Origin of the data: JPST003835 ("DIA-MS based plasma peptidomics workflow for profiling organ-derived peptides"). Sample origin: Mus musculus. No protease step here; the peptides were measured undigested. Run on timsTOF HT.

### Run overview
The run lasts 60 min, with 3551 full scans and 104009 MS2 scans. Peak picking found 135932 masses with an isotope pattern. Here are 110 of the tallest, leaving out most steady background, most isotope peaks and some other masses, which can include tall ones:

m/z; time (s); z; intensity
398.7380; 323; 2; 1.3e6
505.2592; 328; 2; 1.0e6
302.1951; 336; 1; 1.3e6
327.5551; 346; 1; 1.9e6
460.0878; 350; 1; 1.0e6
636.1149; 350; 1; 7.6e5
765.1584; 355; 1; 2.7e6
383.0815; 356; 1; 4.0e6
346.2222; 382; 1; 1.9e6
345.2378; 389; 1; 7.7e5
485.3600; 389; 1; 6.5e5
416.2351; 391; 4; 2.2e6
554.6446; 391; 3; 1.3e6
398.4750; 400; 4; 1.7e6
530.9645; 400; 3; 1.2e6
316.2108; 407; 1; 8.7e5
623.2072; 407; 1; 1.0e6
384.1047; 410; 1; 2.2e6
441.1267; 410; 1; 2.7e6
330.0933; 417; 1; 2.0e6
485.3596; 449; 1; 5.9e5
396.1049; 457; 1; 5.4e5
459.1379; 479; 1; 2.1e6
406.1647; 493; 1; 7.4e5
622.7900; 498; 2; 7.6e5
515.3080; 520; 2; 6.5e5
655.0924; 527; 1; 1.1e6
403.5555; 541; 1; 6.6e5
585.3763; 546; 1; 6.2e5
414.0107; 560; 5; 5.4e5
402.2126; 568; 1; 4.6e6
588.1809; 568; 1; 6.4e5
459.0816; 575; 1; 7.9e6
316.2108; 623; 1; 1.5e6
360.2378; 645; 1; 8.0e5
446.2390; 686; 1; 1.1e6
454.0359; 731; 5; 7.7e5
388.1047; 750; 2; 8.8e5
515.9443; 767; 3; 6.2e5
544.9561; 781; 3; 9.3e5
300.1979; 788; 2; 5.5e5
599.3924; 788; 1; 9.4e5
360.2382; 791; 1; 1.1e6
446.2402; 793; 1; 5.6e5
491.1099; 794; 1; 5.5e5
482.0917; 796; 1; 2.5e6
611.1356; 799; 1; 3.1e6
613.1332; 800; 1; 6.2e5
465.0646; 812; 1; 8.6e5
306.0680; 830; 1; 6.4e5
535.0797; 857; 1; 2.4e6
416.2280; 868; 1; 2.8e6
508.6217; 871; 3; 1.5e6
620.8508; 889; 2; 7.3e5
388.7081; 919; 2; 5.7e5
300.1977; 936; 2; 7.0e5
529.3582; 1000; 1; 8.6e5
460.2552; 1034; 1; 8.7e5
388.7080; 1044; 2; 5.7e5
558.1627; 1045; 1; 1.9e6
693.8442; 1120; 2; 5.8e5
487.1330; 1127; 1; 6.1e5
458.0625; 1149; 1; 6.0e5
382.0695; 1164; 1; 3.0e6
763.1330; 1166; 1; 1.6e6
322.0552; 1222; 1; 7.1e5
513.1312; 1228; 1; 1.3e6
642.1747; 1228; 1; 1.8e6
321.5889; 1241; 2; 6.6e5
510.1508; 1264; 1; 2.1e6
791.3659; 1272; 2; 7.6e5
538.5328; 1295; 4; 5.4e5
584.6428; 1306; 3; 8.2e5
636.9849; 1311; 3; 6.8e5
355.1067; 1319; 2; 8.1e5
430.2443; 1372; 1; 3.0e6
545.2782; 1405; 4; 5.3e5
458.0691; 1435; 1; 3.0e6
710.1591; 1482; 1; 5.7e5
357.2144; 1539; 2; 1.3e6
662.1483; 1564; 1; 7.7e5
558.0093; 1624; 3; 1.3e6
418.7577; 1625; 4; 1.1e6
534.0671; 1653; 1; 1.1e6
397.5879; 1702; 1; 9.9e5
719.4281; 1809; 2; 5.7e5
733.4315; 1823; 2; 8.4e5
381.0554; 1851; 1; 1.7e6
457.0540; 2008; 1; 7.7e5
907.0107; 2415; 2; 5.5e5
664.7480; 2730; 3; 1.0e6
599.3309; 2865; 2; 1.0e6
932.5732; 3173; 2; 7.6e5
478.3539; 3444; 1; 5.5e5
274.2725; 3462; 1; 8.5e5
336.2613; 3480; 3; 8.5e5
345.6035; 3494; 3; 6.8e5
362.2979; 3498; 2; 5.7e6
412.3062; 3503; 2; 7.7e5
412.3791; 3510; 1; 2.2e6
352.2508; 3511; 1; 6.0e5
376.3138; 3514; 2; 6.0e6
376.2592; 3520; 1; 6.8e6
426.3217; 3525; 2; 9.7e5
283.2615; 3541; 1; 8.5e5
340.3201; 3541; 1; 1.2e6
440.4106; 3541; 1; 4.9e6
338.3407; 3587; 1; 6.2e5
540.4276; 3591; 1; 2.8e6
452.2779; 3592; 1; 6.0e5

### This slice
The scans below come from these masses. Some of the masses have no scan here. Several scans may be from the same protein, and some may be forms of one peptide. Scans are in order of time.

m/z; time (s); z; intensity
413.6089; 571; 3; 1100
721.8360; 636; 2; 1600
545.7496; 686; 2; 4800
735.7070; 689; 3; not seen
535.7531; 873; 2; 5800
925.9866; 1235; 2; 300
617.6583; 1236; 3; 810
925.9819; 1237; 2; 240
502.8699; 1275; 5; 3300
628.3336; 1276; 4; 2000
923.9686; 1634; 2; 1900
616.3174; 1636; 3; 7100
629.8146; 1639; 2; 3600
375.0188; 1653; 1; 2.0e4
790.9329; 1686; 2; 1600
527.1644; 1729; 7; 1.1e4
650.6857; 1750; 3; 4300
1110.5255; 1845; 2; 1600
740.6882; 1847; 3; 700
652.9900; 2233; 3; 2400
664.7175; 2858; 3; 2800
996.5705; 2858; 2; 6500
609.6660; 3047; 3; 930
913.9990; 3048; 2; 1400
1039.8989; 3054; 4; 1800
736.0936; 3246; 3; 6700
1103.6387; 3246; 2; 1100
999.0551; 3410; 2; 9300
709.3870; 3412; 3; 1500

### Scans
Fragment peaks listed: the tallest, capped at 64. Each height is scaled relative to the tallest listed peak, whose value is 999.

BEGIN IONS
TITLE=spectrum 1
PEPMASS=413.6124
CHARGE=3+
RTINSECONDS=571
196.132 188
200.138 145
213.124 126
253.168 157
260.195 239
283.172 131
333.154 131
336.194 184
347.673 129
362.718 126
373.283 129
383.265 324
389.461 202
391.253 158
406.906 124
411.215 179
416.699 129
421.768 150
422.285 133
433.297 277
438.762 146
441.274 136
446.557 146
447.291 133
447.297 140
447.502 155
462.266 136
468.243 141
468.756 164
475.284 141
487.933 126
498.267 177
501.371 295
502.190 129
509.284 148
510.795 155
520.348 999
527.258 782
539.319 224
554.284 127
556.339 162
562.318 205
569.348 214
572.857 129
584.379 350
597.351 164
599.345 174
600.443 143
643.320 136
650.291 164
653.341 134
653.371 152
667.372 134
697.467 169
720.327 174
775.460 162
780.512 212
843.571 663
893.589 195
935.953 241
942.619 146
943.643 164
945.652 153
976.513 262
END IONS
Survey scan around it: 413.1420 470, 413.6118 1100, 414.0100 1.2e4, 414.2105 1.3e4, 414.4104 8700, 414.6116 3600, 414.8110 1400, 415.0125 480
Putative peptide: AKPVDKVKLIK
Certainty: 0.99
From: Large ribosomal subunit protein bL12m (Mrpl12, Q9DB15)
What each peak is: 520.35 y9++, 843.57 y7+, 501.37 y4+, 260.20 y2+, 539.32 PVDKV internal, 942.62 y8+, 200.14 b2+, 600.44 y5+, 422.29 y7++, 373.28 y3+

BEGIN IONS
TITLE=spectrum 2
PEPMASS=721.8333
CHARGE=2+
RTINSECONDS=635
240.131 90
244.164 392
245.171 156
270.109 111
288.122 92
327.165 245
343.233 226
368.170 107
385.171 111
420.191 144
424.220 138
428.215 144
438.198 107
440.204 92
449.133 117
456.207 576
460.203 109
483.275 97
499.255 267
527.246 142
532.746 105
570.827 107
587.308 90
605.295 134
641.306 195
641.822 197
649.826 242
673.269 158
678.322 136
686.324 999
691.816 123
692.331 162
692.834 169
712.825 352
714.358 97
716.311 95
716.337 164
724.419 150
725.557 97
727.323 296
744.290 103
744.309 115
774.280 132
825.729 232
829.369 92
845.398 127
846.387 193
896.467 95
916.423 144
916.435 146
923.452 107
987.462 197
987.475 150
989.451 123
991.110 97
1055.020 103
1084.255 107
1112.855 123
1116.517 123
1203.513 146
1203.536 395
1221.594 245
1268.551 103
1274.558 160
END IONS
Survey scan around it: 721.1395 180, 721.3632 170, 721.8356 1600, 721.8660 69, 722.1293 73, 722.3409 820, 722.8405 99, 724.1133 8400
Putative peptide: APASEAAEEEDVPK
Certainty: 0.99
From: Large ribosomal subunit protein bL12m (Mrpl12, Q9DB15)
What each peak is: 686.32 y13++, 456.21 b5+, 1203.54 y11+, 244.16 y2+, 712.83 prec-H2O++, 727.32 b8+, 327.17 b4+, 343.23 y3+, 987.46 y9+, 716.34 y6+, 1274.56 y12+, 428.22 a5+, 916.42 y8+, 527.25 b6+, 845.40 y7+, 1116.52 y10+, 385.17 PASE internal, 438.20 b5-H2O+, 240.13 b3+, 587.31 y5+

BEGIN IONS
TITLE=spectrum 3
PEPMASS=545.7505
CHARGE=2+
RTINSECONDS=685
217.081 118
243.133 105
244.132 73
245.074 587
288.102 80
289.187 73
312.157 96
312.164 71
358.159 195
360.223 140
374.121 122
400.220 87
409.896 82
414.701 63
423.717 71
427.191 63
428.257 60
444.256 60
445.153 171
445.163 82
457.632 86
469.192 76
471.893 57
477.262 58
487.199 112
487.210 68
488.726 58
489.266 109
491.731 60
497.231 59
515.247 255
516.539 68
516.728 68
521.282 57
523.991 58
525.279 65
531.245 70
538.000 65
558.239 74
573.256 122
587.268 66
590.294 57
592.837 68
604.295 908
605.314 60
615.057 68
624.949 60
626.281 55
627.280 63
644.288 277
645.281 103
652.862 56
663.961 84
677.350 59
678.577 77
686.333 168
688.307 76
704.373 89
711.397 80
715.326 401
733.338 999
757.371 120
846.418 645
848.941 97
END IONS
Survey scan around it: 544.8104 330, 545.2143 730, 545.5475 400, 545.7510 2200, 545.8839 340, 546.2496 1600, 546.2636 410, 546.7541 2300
Putative peptide: DELEDEAKAA
Certainty: 0.99
From: Cytochrome c oxidase assembly factor 3 homolog, mitochondrial (Coa3, Q9D2R6)
What each peak is: 733.34 y7+, 604.30 y6+, 846.42 y8+, 245.07 b2+, 715.33 y7-H2O+, 358.16 b3+, 445.15 EDEA internal, 360.22 y4+, 374.12 EDE internal, 217.08 a2+, 487.20 b4+, 489.27 y5+, 243.13 EL internal, 400.22 EAKA internal, 469.19 b4-H2O+, 289.19 y3+, 423.72 y8++, 587.27 y6-NH3+, 414.70 y8-H2O++

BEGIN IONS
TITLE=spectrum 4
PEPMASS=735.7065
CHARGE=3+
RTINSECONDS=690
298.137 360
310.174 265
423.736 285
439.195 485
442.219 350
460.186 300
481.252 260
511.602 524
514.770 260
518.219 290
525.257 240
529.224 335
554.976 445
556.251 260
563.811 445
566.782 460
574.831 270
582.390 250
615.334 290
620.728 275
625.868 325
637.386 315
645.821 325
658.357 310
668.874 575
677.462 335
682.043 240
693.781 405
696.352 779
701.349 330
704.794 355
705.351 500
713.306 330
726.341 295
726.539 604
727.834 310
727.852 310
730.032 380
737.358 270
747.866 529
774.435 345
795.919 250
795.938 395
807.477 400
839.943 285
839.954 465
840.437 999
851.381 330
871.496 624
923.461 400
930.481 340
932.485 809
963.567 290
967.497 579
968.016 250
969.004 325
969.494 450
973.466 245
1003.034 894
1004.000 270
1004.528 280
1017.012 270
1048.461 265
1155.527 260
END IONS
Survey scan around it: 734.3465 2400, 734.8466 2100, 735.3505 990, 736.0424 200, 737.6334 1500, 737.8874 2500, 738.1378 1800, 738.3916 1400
Putative peptide: AEAAGQSSDDIKSRNSQLSLK
Certainty: 0.85
From: WAS/WASL-interacting protein family member 3 (Wipf3, P0C7L0)
What each peak is: 1003.03 y19++, 967.50 y18++, 923.46 y17-NH3++, 730.03 prec-NH3+++, 637.39 y11++, 1155.53 b12-H2O+, 795.92 y14++, 973.47 b19++

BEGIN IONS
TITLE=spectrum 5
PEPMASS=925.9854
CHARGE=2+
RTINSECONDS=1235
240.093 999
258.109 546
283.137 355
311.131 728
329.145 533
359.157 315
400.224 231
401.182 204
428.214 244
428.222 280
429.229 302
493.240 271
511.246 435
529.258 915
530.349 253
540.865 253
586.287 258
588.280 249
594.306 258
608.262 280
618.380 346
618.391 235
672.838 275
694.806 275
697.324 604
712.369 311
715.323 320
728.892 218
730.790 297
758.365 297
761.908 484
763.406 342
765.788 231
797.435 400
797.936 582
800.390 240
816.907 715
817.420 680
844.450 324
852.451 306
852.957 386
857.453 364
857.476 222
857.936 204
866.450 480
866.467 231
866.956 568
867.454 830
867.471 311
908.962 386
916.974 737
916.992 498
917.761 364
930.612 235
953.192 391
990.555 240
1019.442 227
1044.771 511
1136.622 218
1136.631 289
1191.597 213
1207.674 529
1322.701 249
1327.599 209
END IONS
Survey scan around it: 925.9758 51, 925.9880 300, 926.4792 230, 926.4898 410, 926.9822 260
Putative peptide: EQAVTDAAMTSKTLGKVT
Certainty: 0.99
From: Microtubule-associated protein 2 (Map2, P20357)
What each peak is: 240.09 b2-H2O+, 529.26 b5+, 867.45 b17++ iso2, 916.97 prec-H2O++, 311.13 b3-H2O+, 816.91 b16++, 697.32 b7-H2O+, 797.94 y16++ iso1, 866.96 b17++ iso1, 258.11 b2+, 329.15 b3+, 1207.67 y12+, 761.91 y15++, 866.45 b17++, 511.25 b5-H2O+, 797.44 y16++, 852.96 y17-NH3++, 857.45 b17-H2O++, 618.38 y6+, 715.32 b7+, 359.16 TDAA internal, 712.37 y14++, 852.45 y17-H2O++, 1136.63 y11+, 1322.70 y13+, 428.21 b4+, 857.94 b17-NH3++

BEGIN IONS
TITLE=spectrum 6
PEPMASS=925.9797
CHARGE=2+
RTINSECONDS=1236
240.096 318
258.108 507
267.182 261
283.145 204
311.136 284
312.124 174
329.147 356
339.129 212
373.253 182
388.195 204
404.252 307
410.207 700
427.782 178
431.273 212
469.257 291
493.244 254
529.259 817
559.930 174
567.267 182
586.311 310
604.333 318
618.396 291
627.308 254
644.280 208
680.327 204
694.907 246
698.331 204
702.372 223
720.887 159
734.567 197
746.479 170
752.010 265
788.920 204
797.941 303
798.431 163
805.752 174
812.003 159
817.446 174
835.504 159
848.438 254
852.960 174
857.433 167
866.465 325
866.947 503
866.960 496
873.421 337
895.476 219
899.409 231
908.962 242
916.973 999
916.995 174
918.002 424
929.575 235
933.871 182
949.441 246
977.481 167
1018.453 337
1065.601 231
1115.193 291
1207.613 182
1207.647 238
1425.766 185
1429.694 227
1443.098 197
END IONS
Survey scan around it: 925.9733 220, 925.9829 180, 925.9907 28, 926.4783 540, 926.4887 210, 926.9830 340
Same precursor as scan 5 and at about the same time. Recurring here: that scan's b2+, b3+, b5+ and b17++.
Putative peptide: EQAVTDAAMTSKTLGKVT
Certainty: 0.99
From: Microtubule-associated protein 2 (Map2, P20357)
What each peak is: 916.97 prec-H2O++, 529.26 b5+, 410.21 b4-H2O+, 258.11 b2+, 866.96 b17++ iso1, 329.15 b3+, 1018.45 b10+, 866.47 b17++, 240.10 b2-H2O+, 604.33 y12++, 404.25 y4+, 311.14 b3-H2O+, 899.41 b9-H2O+, 1065.60 y10+, 1429.69 b14-H2O+, 644.28 b6+, 788.92 y16-NH3++, 312.12 b3-NH3+, 852.96 y17-NH3++, 746.48 y7+, 857.43 b17-H2O++

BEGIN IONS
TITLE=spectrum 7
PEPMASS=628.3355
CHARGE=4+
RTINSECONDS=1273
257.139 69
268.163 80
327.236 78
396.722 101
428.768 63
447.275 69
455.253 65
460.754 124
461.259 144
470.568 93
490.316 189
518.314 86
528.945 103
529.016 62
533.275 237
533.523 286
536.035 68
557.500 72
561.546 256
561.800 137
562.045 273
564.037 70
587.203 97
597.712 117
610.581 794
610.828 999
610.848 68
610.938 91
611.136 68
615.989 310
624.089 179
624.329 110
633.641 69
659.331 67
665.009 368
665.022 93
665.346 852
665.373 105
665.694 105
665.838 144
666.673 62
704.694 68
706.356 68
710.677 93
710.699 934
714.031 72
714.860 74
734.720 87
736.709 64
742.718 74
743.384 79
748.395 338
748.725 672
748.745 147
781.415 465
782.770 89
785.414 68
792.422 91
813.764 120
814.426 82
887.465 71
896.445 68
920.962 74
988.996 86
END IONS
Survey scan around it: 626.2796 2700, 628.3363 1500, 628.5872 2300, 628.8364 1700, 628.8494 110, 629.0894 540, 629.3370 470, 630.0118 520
Putative peptide: APVLHFYVRPSGHEGAASGRVFR
Certainty: 0.90
From: Phosphoribosylformylglycinamidine synthase (Pfas, Q5SUR0)
What each peak is: 710.70 y19+++, 665.35 y18+++ iso1, 748.73 y20+++ iso1, 781.42 y21+++, 665.01 y18+++, 748.40 y20+++, 615.99 y17+++, 561.55 y20++++, 490.32 a5+, 624.09 prec-NH3++++, 461.26 y9++ iso1, 665.84 y13++, 561.80 y20++++ iso1, 460.75 y9++, 813.76 y22+++, 665.37 b6+, 396.72 y7++, 792.42 y15++, 518.31 b5+, 268.16 b3+, 447.28 PVLH internal, 455.25 b8-H2O++

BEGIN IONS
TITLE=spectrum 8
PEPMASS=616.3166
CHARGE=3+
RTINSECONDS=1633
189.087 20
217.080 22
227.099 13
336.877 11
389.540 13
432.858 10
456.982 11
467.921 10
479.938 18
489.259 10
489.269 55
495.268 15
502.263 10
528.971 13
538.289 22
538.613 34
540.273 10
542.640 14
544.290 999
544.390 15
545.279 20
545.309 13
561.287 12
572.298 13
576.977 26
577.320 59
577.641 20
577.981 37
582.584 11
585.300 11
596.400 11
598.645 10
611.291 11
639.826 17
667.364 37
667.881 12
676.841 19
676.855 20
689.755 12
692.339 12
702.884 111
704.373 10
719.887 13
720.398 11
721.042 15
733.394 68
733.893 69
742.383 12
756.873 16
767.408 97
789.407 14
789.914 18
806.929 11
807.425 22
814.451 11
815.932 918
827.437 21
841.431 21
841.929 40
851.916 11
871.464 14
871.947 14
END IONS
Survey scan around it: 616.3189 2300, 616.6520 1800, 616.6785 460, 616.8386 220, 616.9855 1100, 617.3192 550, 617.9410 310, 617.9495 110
Putative peptide: SEPEAVSERREIQGLF
Certainty: 0.90
From: Microtubule-associated protein 2 (Map2, P20357)
What each peak is: 544.29 y14+++, 815.93 y14++, 702.88 y12++, 767.41 y13++, 841.93 b15++ iso1, 667.36 y11++, 217.08 b2+, 807.43 y14-NH3++, 841.43 b15++, 189.09 a2+, 871.95 y15-NH3++, 692.34 b12++, 806.93 y14-H2O++

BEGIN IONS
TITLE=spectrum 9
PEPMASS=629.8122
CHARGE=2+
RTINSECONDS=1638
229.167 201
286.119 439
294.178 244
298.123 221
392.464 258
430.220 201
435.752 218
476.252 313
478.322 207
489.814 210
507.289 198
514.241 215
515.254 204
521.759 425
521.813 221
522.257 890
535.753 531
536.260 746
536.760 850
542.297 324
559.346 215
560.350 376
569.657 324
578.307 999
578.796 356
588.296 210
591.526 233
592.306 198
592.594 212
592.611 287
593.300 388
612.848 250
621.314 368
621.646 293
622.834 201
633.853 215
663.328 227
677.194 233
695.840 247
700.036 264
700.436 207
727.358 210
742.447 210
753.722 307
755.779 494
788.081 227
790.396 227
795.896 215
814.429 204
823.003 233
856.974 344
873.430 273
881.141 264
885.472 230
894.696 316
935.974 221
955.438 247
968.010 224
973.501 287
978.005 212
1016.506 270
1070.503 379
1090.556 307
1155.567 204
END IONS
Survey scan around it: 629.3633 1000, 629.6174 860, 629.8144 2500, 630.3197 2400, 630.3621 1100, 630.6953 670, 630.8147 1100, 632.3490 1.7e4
Putative peptide: no reliable match

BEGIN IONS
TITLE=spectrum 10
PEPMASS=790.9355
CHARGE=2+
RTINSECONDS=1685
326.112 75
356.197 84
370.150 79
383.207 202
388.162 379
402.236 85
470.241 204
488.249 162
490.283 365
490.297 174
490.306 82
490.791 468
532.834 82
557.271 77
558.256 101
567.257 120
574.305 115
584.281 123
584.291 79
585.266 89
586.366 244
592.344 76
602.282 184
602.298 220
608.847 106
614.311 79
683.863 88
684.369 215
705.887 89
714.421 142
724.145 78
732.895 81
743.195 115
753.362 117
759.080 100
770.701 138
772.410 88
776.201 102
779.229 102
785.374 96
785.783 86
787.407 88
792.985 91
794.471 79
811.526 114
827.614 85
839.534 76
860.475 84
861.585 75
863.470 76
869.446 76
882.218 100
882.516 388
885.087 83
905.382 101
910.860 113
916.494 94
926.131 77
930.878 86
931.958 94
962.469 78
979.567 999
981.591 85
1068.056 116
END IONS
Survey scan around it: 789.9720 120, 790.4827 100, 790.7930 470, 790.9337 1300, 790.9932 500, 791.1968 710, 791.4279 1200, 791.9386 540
Putative peptide: ITWSNPPAQGARIVA
Certainty: 0.90
From: Aspartate aminotransferase, cytoplasmic (Got1, P05201)
What each peak is: 979.57 y10+, 882.52 y9+, 388.16 WSN internal, 490.28 y10++, 586.37 y6+, 602.30 b5+, 470.24 b4-H2O+, 383.21 b3-H2O+, 488.25 b4+, 714.42 y7+, 584.28 b5-H2O+, 585.27 b5-NH3+, 683.86 y13++, 370.15 WSN-H2O internal

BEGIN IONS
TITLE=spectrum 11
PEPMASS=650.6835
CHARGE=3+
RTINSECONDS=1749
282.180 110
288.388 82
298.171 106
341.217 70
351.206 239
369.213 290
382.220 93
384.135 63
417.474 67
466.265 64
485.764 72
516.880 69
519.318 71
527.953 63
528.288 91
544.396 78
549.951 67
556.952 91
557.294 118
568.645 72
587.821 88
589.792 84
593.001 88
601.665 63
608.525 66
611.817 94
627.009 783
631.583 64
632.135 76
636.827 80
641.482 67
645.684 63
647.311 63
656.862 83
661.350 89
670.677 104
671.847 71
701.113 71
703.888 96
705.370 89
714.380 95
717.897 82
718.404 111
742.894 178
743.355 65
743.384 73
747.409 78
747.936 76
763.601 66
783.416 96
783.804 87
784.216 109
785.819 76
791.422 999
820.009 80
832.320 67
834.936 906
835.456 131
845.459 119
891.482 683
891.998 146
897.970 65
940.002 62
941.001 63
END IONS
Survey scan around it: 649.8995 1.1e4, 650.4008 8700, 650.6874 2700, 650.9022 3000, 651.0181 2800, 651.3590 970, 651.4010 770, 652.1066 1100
Putative peptide: APISPGPLTPMREKDVLE
Certainty: 0.90
From: Microtubule-associated protein 2 (Map2, P20357)
What each peak is: 791.42 y14++, 834.94 y15++, 627.01 y17+++, 891.48 y16++, 369.21 b4+, 351.21 b4-H2O+, 742.89 y13++, 845.46 b16++, 282.18 b3+, 714.38 y12++, 705.37 y12-H2O++, 341.22 a4+, 466.27 b5+, 940.00 y17++

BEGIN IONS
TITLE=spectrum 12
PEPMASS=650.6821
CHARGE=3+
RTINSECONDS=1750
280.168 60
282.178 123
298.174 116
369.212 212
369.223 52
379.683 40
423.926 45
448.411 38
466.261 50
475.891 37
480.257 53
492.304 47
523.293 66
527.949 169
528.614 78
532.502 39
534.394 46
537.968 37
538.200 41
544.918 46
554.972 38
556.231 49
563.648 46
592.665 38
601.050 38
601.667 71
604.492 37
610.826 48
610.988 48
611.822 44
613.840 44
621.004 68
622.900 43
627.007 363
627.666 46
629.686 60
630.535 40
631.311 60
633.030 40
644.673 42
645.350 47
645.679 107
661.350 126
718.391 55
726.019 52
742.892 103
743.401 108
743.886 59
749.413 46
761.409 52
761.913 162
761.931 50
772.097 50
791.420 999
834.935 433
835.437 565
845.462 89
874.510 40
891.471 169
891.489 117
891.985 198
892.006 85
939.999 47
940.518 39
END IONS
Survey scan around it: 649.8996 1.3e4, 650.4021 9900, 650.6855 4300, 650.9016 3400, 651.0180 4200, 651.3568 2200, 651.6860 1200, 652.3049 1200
Same precursor as scan 11 and at about the same time. The peaks in common include scan 11's b5+, b16++, y13++, y14++, y15++, y16++, y17++ and y17+++.
Putative peptide: APISPGPLTPMREKDVLE
Certainty: 0.90
From: Microtubule-associated protein 2 (Map2, P20357)
What each peak is: 791.42 y14++, 835.44 y15++ iso1, 834.94 y15++, 627.01 y17+++, 369.21 b4+, 891.47 y16++, 282.18 b3+, 298.17 PIS internal, 742.89 y13++, 845.46 b16++, 523.29 b6+, 466.26 b5+, 940.00 y17++, 644.67 prec-H2O+++

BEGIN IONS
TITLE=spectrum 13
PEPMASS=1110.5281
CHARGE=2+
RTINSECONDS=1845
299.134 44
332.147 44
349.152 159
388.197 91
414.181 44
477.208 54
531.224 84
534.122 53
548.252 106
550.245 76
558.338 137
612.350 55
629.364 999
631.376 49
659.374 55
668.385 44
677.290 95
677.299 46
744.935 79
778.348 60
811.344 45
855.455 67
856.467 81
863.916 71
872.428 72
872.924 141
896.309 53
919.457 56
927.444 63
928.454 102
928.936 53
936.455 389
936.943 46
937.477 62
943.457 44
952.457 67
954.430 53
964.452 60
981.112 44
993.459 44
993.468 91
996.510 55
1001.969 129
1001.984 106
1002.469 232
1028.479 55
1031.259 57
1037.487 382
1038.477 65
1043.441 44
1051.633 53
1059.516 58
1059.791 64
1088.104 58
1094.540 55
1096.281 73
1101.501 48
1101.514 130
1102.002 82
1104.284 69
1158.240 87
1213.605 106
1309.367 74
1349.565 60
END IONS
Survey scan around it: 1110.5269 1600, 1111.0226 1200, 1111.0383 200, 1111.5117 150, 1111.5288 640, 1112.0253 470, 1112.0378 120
Putative peptide: KISQTAPEWTAQAMEAQMAQ
Certainty: 0.90
From: COP9 signalosome complex subunit 4 (Cops4, O88544)
What each peak is: 629.36 b6+, 936.46 b17++, 1037.49 b19++, 1002.47 b18++ iso1, 349.15 y3+, 872.92 b16++ iso1, 1101.51 prec-H2O++, 1001.97 b18++, 548.25 y5+, 1213.61 b11+, 677.29 y6+, 531.22 y5-NH3+, 1102.00 prec-NH3++, 872.43 b16++, 863.92 b16-NH3++, 855.46 b8+, 927.44 b17-H2O++, 1028.48 b19-H2O++, 477.21 y4+, 993.46 b18-NH3++

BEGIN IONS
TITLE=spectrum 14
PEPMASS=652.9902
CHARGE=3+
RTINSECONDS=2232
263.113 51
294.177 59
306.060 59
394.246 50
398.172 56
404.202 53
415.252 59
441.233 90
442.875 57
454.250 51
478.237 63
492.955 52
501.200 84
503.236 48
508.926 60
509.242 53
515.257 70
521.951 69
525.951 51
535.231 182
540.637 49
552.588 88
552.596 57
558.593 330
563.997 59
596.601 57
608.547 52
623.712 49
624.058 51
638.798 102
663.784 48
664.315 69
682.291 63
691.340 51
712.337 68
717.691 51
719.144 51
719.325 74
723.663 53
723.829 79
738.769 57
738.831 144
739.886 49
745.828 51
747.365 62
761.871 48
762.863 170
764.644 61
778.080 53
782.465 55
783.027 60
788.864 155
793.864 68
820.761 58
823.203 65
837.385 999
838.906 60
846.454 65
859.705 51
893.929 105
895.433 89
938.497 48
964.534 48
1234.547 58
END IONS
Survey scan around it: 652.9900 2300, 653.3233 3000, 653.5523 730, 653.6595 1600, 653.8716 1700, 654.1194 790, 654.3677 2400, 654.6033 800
Putative peptide: AVIPTIEYDYTRHFTM
Certainty: 0.90
From: Ubiquitin-like-conjugating enzyme ATG3 (Atg3, Q9CPX6)
What each peak is: 837.39 y13++, 558.59 y13+++, 535.23 y4+, 788.86 y12++, 893.93 y14++, 441.23 PTIE internal, 895.43 b15-H2O++, 719.33 PTIEYD internal, 398.17 y3+, 691.34 y5+

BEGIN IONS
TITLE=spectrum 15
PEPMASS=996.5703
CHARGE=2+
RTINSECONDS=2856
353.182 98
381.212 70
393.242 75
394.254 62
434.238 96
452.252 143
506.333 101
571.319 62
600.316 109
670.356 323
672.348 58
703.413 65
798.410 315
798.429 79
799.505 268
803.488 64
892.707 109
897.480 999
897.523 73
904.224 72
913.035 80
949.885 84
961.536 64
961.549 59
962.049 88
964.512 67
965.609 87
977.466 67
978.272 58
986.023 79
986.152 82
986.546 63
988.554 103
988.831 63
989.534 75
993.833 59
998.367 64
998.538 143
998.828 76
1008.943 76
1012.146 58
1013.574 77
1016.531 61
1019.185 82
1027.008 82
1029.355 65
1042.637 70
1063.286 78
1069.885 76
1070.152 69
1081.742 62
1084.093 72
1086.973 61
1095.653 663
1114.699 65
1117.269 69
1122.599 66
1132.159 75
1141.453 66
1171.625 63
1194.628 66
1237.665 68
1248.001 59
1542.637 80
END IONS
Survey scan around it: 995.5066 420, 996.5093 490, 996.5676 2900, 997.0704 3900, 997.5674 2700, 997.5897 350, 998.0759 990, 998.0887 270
Putative peptide: APPSVFAQVPQAPPVLVFK
Certainty: 0.99
From: Aspartate aminotransferase, cytoplasmic (Got1, P05201)
What each peak is: 897.48 b9+, 1095.65 y10+, 670.36 b7+, 798.41 b8+, 799.51 y7+, 452.25 b5+, 506.33 y4+, 353.18 b4+, 434.24 b5-H2O+, 381.21 PPSV internal, 1122.60 b11+

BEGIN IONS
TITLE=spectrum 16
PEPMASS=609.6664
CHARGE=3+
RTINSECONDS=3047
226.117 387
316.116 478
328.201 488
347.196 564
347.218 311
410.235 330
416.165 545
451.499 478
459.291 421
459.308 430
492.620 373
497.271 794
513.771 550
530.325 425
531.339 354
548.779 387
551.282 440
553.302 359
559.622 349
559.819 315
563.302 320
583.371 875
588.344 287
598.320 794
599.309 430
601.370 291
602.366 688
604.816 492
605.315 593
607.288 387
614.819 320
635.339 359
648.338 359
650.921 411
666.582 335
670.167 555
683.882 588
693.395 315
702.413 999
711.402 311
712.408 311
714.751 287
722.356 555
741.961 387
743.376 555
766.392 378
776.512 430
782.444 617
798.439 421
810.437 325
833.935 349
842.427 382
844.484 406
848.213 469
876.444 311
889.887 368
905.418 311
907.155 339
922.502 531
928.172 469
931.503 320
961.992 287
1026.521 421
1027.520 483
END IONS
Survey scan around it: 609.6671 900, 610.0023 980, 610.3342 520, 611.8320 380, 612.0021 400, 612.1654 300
Putative peptide: SPQLATLAEDVTAALAKQ
Certainty: 0.99
From: Microtubule-associated protein 2 (Map2, P20357)
What each peak is: 702.41 y7+, 497.27 b5+, 598.32 b6+, 782.44 b8+, 1027.52 b10+ iso1, 530.33 y5+, 459.29 y4+, 1026.52 b10+, 693.40 b7-H2O+, 711.40 b7+, 601.37 y6+

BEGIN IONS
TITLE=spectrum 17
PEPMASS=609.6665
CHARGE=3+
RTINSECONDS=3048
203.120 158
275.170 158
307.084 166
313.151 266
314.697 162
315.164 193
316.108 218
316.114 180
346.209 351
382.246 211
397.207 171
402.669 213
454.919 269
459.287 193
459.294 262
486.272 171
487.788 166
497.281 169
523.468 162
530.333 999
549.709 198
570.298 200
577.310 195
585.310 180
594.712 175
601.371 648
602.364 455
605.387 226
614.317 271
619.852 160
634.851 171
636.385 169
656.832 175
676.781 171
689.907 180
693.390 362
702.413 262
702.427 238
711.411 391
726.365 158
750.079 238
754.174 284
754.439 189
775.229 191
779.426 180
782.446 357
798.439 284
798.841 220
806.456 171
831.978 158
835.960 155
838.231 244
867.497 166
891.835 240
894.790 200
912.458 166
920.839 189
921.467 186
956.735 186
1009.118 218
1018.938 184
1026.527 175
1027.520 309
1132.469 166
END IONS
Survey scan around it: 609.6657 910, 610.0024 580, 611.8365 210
Same precursor as scan 16 and at about the same time. Shared peaks include scan 16's b5+, b7+, b8+, b10+, y4+, y5+, y6+ and y7+.
Putative peptide: SPQLATLAEDVTAALAKQ
Certainty: 0.99
From: Microtubule-associated protein 2 (Map2, P20357)
What each peak is: 530.33 y5+, 601.37 y6+, 711.41 b7+, 693.39 b7-H2O+, 782.45 b8+, 346.21 y3+, 313.15 b3+, 459.29 y4+, 702.41 y7+, 316.11 AED internal, 1026.53 b10+, 497.28 b5+, 275.17 y2+

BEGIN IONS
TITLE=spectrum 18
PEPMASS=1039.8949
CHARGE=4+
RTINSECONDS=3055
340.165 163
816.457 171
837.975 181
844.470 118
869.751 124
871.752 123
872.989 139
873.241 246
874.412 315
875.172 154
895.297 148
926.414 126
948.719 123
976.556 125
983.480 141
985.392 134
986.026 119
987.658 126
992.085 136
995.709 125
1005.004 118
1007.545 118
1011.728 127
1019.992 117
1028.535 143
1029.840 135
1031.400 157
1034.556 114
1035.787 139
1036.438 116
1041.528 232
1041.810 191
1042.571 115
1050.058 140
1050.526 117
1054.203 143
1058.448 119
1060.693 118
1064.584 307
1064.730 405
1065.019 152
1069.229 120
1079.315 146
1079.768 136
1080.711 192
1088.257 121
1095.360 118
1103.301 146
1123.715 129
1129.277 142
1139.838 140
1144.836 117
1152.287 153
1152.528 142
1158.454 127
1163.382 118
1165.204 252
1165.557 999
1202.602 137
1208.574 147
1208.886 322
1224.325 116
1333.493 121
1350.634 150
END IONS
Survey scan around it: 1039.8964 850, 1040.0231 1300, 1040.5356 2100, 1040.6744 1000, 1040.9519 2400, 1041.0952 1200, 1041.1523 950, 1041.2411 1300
Putative peptide: no reliable match

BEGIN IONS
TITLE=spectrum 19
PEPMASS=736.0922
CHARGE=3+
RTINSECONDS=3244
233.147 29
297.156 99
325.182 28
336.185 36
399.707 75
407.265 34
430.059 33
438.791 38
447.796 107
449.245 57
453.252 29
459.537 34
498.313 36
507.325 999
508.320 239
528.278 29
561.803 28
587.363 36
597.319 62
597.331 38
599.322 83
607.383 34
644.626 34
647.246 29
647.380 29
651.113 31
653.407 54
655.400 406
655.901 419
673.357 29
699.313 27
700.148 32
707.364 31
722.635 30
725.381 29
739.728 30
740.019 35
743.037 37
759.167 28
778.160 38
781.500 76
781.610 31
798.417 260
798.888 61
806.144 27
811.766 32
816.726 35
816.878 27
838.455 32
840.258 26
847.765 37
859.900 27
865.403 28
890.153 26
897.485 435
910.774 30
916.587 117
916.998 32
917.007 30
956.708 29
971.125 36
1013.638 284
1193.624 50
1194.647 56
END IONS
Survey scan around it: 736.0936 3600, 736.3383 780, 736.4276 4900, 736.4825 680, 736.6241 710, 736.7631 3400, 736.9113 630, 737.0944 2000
Against scan 15, the neutral mass is about 214.13 Da heavier. Recurring here: that scan's b8+ and b9+. Moved by the same mass: that scan's y7+ to 1013.64 (y9+ here).
Putative peptide: APPSVFAQVPQAPPVLVFKLT
Certainty: 0.90
From: Aspartate aminotransferase, cytoplasmic (Got1, P05201)
What each peak is: 507.33 y9++, 897.49 b9+, 655.90 y12++ iso1, 655.40 y12++, 1013.64 y9+, 798.42 b8+, 508.32 y4+, 916.59 y8+, 297.16 PQA internal, 599.32 b6+, 653.41 PPVLVF internal, 1193.62 b12+, 498.31 y9-H2O++, 407.27 PPVL internal, 607.38 y5+, 233.15 y2+

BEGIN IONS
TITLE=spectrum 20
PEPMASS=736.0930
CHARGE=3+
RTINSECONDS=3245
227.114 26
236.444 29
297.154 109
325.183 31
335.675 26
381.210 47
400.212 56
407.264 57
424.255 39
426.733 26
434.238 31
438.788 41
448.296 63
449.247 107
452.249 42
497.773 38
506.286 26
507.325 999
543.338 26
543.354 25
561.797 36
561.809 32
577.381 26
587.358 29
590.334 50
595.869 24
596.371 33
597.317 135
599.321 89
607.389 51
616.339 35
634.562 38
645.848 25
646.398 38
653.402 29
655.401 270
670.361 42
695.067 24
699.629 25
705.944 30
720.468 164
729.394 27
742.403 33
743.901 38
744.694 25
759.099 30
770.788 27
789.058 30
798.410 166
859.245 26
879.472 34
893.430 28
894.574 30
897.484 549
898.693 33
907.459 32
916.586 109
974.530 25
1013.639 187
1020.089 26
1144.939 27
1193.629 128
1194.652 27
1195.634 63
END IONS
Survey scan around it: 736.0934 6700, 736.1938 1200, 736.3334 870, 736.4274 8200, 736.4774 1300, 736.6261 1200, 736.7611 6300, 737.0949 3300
The same precursor as scan 19 and at about the same time. Recurring here: scan 19's b8+, b9+, b12+, y5+, y8+, y9+, y9++ and y12++.
Putative peptide: APPSVFAQVPQAPPVLVFKLT
Certainty: 0.90
From: Aspartate aminotransferase, cytoplasmic (Got1, P05201)
What each peak is: 507.33 y9++, 897.48 b9+, 655.40 y12++, 1013.64 y9+, 798.41 b8+, 720.47 y6+, 1193.63 b12+, 916.59 y8+, 297.15 PQA internal, 599.32 b6+, 407.26 PPVL internal, 607.39 y5+, 590.33 PQAPPV internal, 452.25 b5+, 670.36 b7+, 424.26 a5+, 646.40 y12-H2O++, 879.47 b9-H2O+, 434.24 b5-H2O+, 653.40 PPVLVF internal

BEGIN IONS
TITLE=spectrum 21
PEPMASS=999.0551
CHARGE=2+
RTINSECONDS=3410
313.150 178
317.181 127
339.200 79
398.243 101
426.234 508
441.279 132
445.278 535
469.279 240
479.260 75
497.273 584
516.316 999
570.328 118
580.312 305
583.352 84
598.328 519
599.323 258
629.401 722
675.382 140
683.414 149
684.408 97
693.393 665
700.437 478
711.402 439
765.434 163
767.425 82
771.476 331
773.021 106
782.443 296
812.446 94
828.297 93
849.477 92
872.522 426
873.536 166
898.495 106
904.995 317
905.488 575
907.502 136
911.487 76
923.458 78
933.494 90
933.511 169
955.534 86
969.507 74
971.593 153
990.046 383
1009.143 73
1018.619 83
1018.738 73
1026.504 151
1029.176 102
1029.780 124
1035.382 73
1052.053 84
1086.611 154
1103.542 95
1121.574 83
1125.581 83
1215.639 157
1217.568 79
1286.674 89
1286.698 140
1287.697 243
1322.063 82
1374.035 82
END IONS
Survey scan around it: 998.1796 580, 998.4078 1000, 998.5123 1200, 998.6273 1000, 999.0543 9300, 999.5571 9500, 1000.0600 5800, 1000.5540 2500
Relative to scan 17, this peptide measures about 170.12 Da heavier. Shared peaks include scan 17's b3+, b5+, b7+, b8+ and b10+. Moved by the same mass: scan 17's y2+ to 445.28 (y4+ here), y3+ to 516.32 (y5+ here), y4+ to 629.40 (y6+ here), y5+ to 700.44 (y7+ here), y6+ to 771.48 (y8+ here).
Putative peptide: SPQLATLAEDVTAALAKQGL
Certainty: 0.99
From: Microtubule-associated protein 2 (Map2, P20357)
What each peak is: 516.32 y5+, 629.40 y6+, 693.39 b7-H2O+, 497.27 b5+, 905.49 b18++ iso1, 445.28 y4+, 598.33 b6+, 426.23 b4+, 700.44 y7+, 711.40 b7+, 872.52 y9+, 990.05 prec-H2O++, 771.48 y8+, 905.00 b18++, 580.31 b6-H2O+, 782.44 b8+, 599.32 y12-H2O++, 469.28 a5+, 313.15 b3+, 1086.61 y11+, 971.59 y10+, 1026.50 b10+, 683.41 y7-NH3+, 1286.70 y13+, 317.18 y3+, 570.33 a6+, 898.50 y18-NH3++, 398.24 a4+, 933.49 b19++, 955.53 y19++, 1125.58 b11+, 911.49 b9+, 479.26 b5-H2O+

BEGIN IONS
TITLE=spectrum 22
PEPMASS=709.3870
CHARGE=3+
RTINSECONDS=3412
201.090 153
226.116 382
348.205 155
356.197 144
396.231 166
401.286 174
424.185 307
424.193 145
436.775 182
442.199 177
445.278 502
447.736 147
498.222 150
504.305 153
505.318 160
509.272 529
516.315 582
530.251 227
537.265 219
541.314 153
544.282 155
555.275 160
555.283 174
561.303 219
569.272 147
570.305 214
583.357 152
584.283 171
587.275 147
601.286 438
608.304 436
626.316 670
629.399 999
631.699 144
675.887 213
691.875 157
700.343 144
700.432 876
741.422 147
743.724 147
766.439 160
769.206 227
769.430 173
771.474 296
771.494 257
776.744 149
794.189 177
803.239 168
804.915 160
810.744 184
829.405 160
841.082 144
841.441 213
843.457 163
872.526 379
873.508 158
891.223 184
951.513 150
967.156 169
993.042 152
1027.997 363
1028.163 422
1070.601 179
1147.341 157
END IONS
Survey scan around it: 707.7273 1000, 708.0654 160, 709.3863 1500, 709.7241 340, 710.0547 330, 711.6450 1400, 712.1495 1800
Against scan 21, this peptide measures about 129.04 Da heavier. Shared peaks include scan 21's y4+, y5+, y6+, y7+, y8+ and y9+. Shifted by that mass: that scan's b3+ to 442.20 (b4+ here), b4+ to 555.28 (b5+ here), b5+ to 626.32 (b6+ here).
Putative peptide: ESPQLATLAEDVTAALAKQGL
Certainty: 0.90
From: Microtubule-associated protein 2 (Map2, P20357)
What each peak is: 629.40 y6+, 700.43 y7+, 626.32 b6+, 516.32 y5+, 445.28 y4+, 608.30 b6-H2O+, 872.53 y9+, 424.19 b4-H2O+, 771.47 y8+, 537.27 b5-H2O+, 442.20 b4+, 555.28 b5+, 691.88 y14-NH3++

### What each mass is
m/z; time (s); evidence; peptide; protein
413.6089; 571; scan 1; AKPVDKVKLIK; Mrpl12
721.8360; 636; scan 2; APASEAAEEEDVPK; Mrpl12
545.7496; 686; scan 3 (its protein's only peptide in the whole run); DELEDEAKAA; Coa3 (rests on one peptide)
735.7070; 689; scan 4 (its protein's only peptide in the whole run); AEAAGQSSDDIKSRNSQLSLK; Wipf3 (rests on one peptide)
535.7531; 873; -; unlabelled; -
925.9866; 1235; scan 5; EQAVTDAAMTSKTLGKVT; Map2
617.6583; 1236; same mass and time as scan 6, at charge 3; EQAVTDAAMTSKTLGKVT; Map2
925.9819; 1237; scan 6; EQAVTDAAMTSKTLGKVT; Map2
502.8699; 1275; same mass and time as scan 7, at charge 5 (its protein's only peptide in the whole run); APVLHFYVRPSGHEGAASGRVFR; Pfas (rests on one peptide)
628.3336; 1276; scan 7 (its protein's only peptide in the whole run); APVLHFYVRPSGHEGAASGRVFR; Pfas (rests on one peptide)
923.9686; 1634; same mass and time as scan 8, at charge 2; SEPEAVSERREIQGLF; Map2
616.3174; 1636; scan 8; SEPEAVSERREIQGLF; Map2
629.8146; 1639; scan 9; unlabelled; -
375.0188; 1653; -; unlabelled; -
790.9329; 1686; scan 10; ITWSNPPAQGARIVA; Got1
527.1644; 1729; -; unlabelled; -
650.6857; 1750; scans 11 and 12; APISPGPLTPMREKDVLE; Map2
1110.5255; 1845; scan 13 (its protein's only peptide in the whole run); KISQTAPEWTAQAMEAQMAQ; Cops4 (rests on one peptide)
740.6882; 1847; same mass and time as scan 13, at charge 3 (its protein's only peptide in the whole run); KISQTAPEWTAQAMEAQMAQ; Cops4 (rests on one peptide)
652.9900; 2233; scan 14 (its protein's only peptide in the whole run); AVIPTIEYDYTRHFTM; Atg3 (rests on one peptide)
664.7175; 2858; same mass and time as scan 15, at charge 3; APPSVFAQVPQAPPVLVFK; Got1
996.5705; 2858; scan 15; APPSVFAQVPQAPPVLVFK; Got1
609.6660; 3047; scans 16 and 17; SPQLATLAEDVTAALAKQ; Map2
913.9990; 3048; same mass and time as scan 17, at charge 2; SPQLATLAEDVTAALAKQ; Map2
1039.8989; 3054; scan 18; unlabelled; -
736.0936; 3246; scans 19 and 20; APPSVFAQVPQAPPVLVFKLT; Got1
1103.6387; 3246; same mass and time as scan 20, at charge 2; APPSVFAQVPQAPPVLVFKLT; Got1
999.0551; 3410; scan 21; SPQLATLAEDVTAALAKQGL; Map2
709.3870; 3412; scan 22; ESPQLATLAEDVTAALAKQGL; Map2

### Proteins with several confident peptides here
- Scans 1 and 2: 2 peptides of Large ribosomal subunit protein bL12m (Mrpl12, Q9DB15). These scans cover residues 113-126 and 140-150 of its 201 residues.
- Scans 5, 6, 8, 11, 12, 16, 17, 21 and 22: 6 peptides of Microtubule-associated protein 2 (Map2, P20357). These scans cover residues 280-297, 502-535 and 1808-1828 of its 1828 residues.
- Scans 10, 15, 19 and 20: 3 peptides of Aspartate aminotransferase, cytoplasmic (Got1, P05201). These scans cover residues 2-22 and 294-308 of its 413 residues.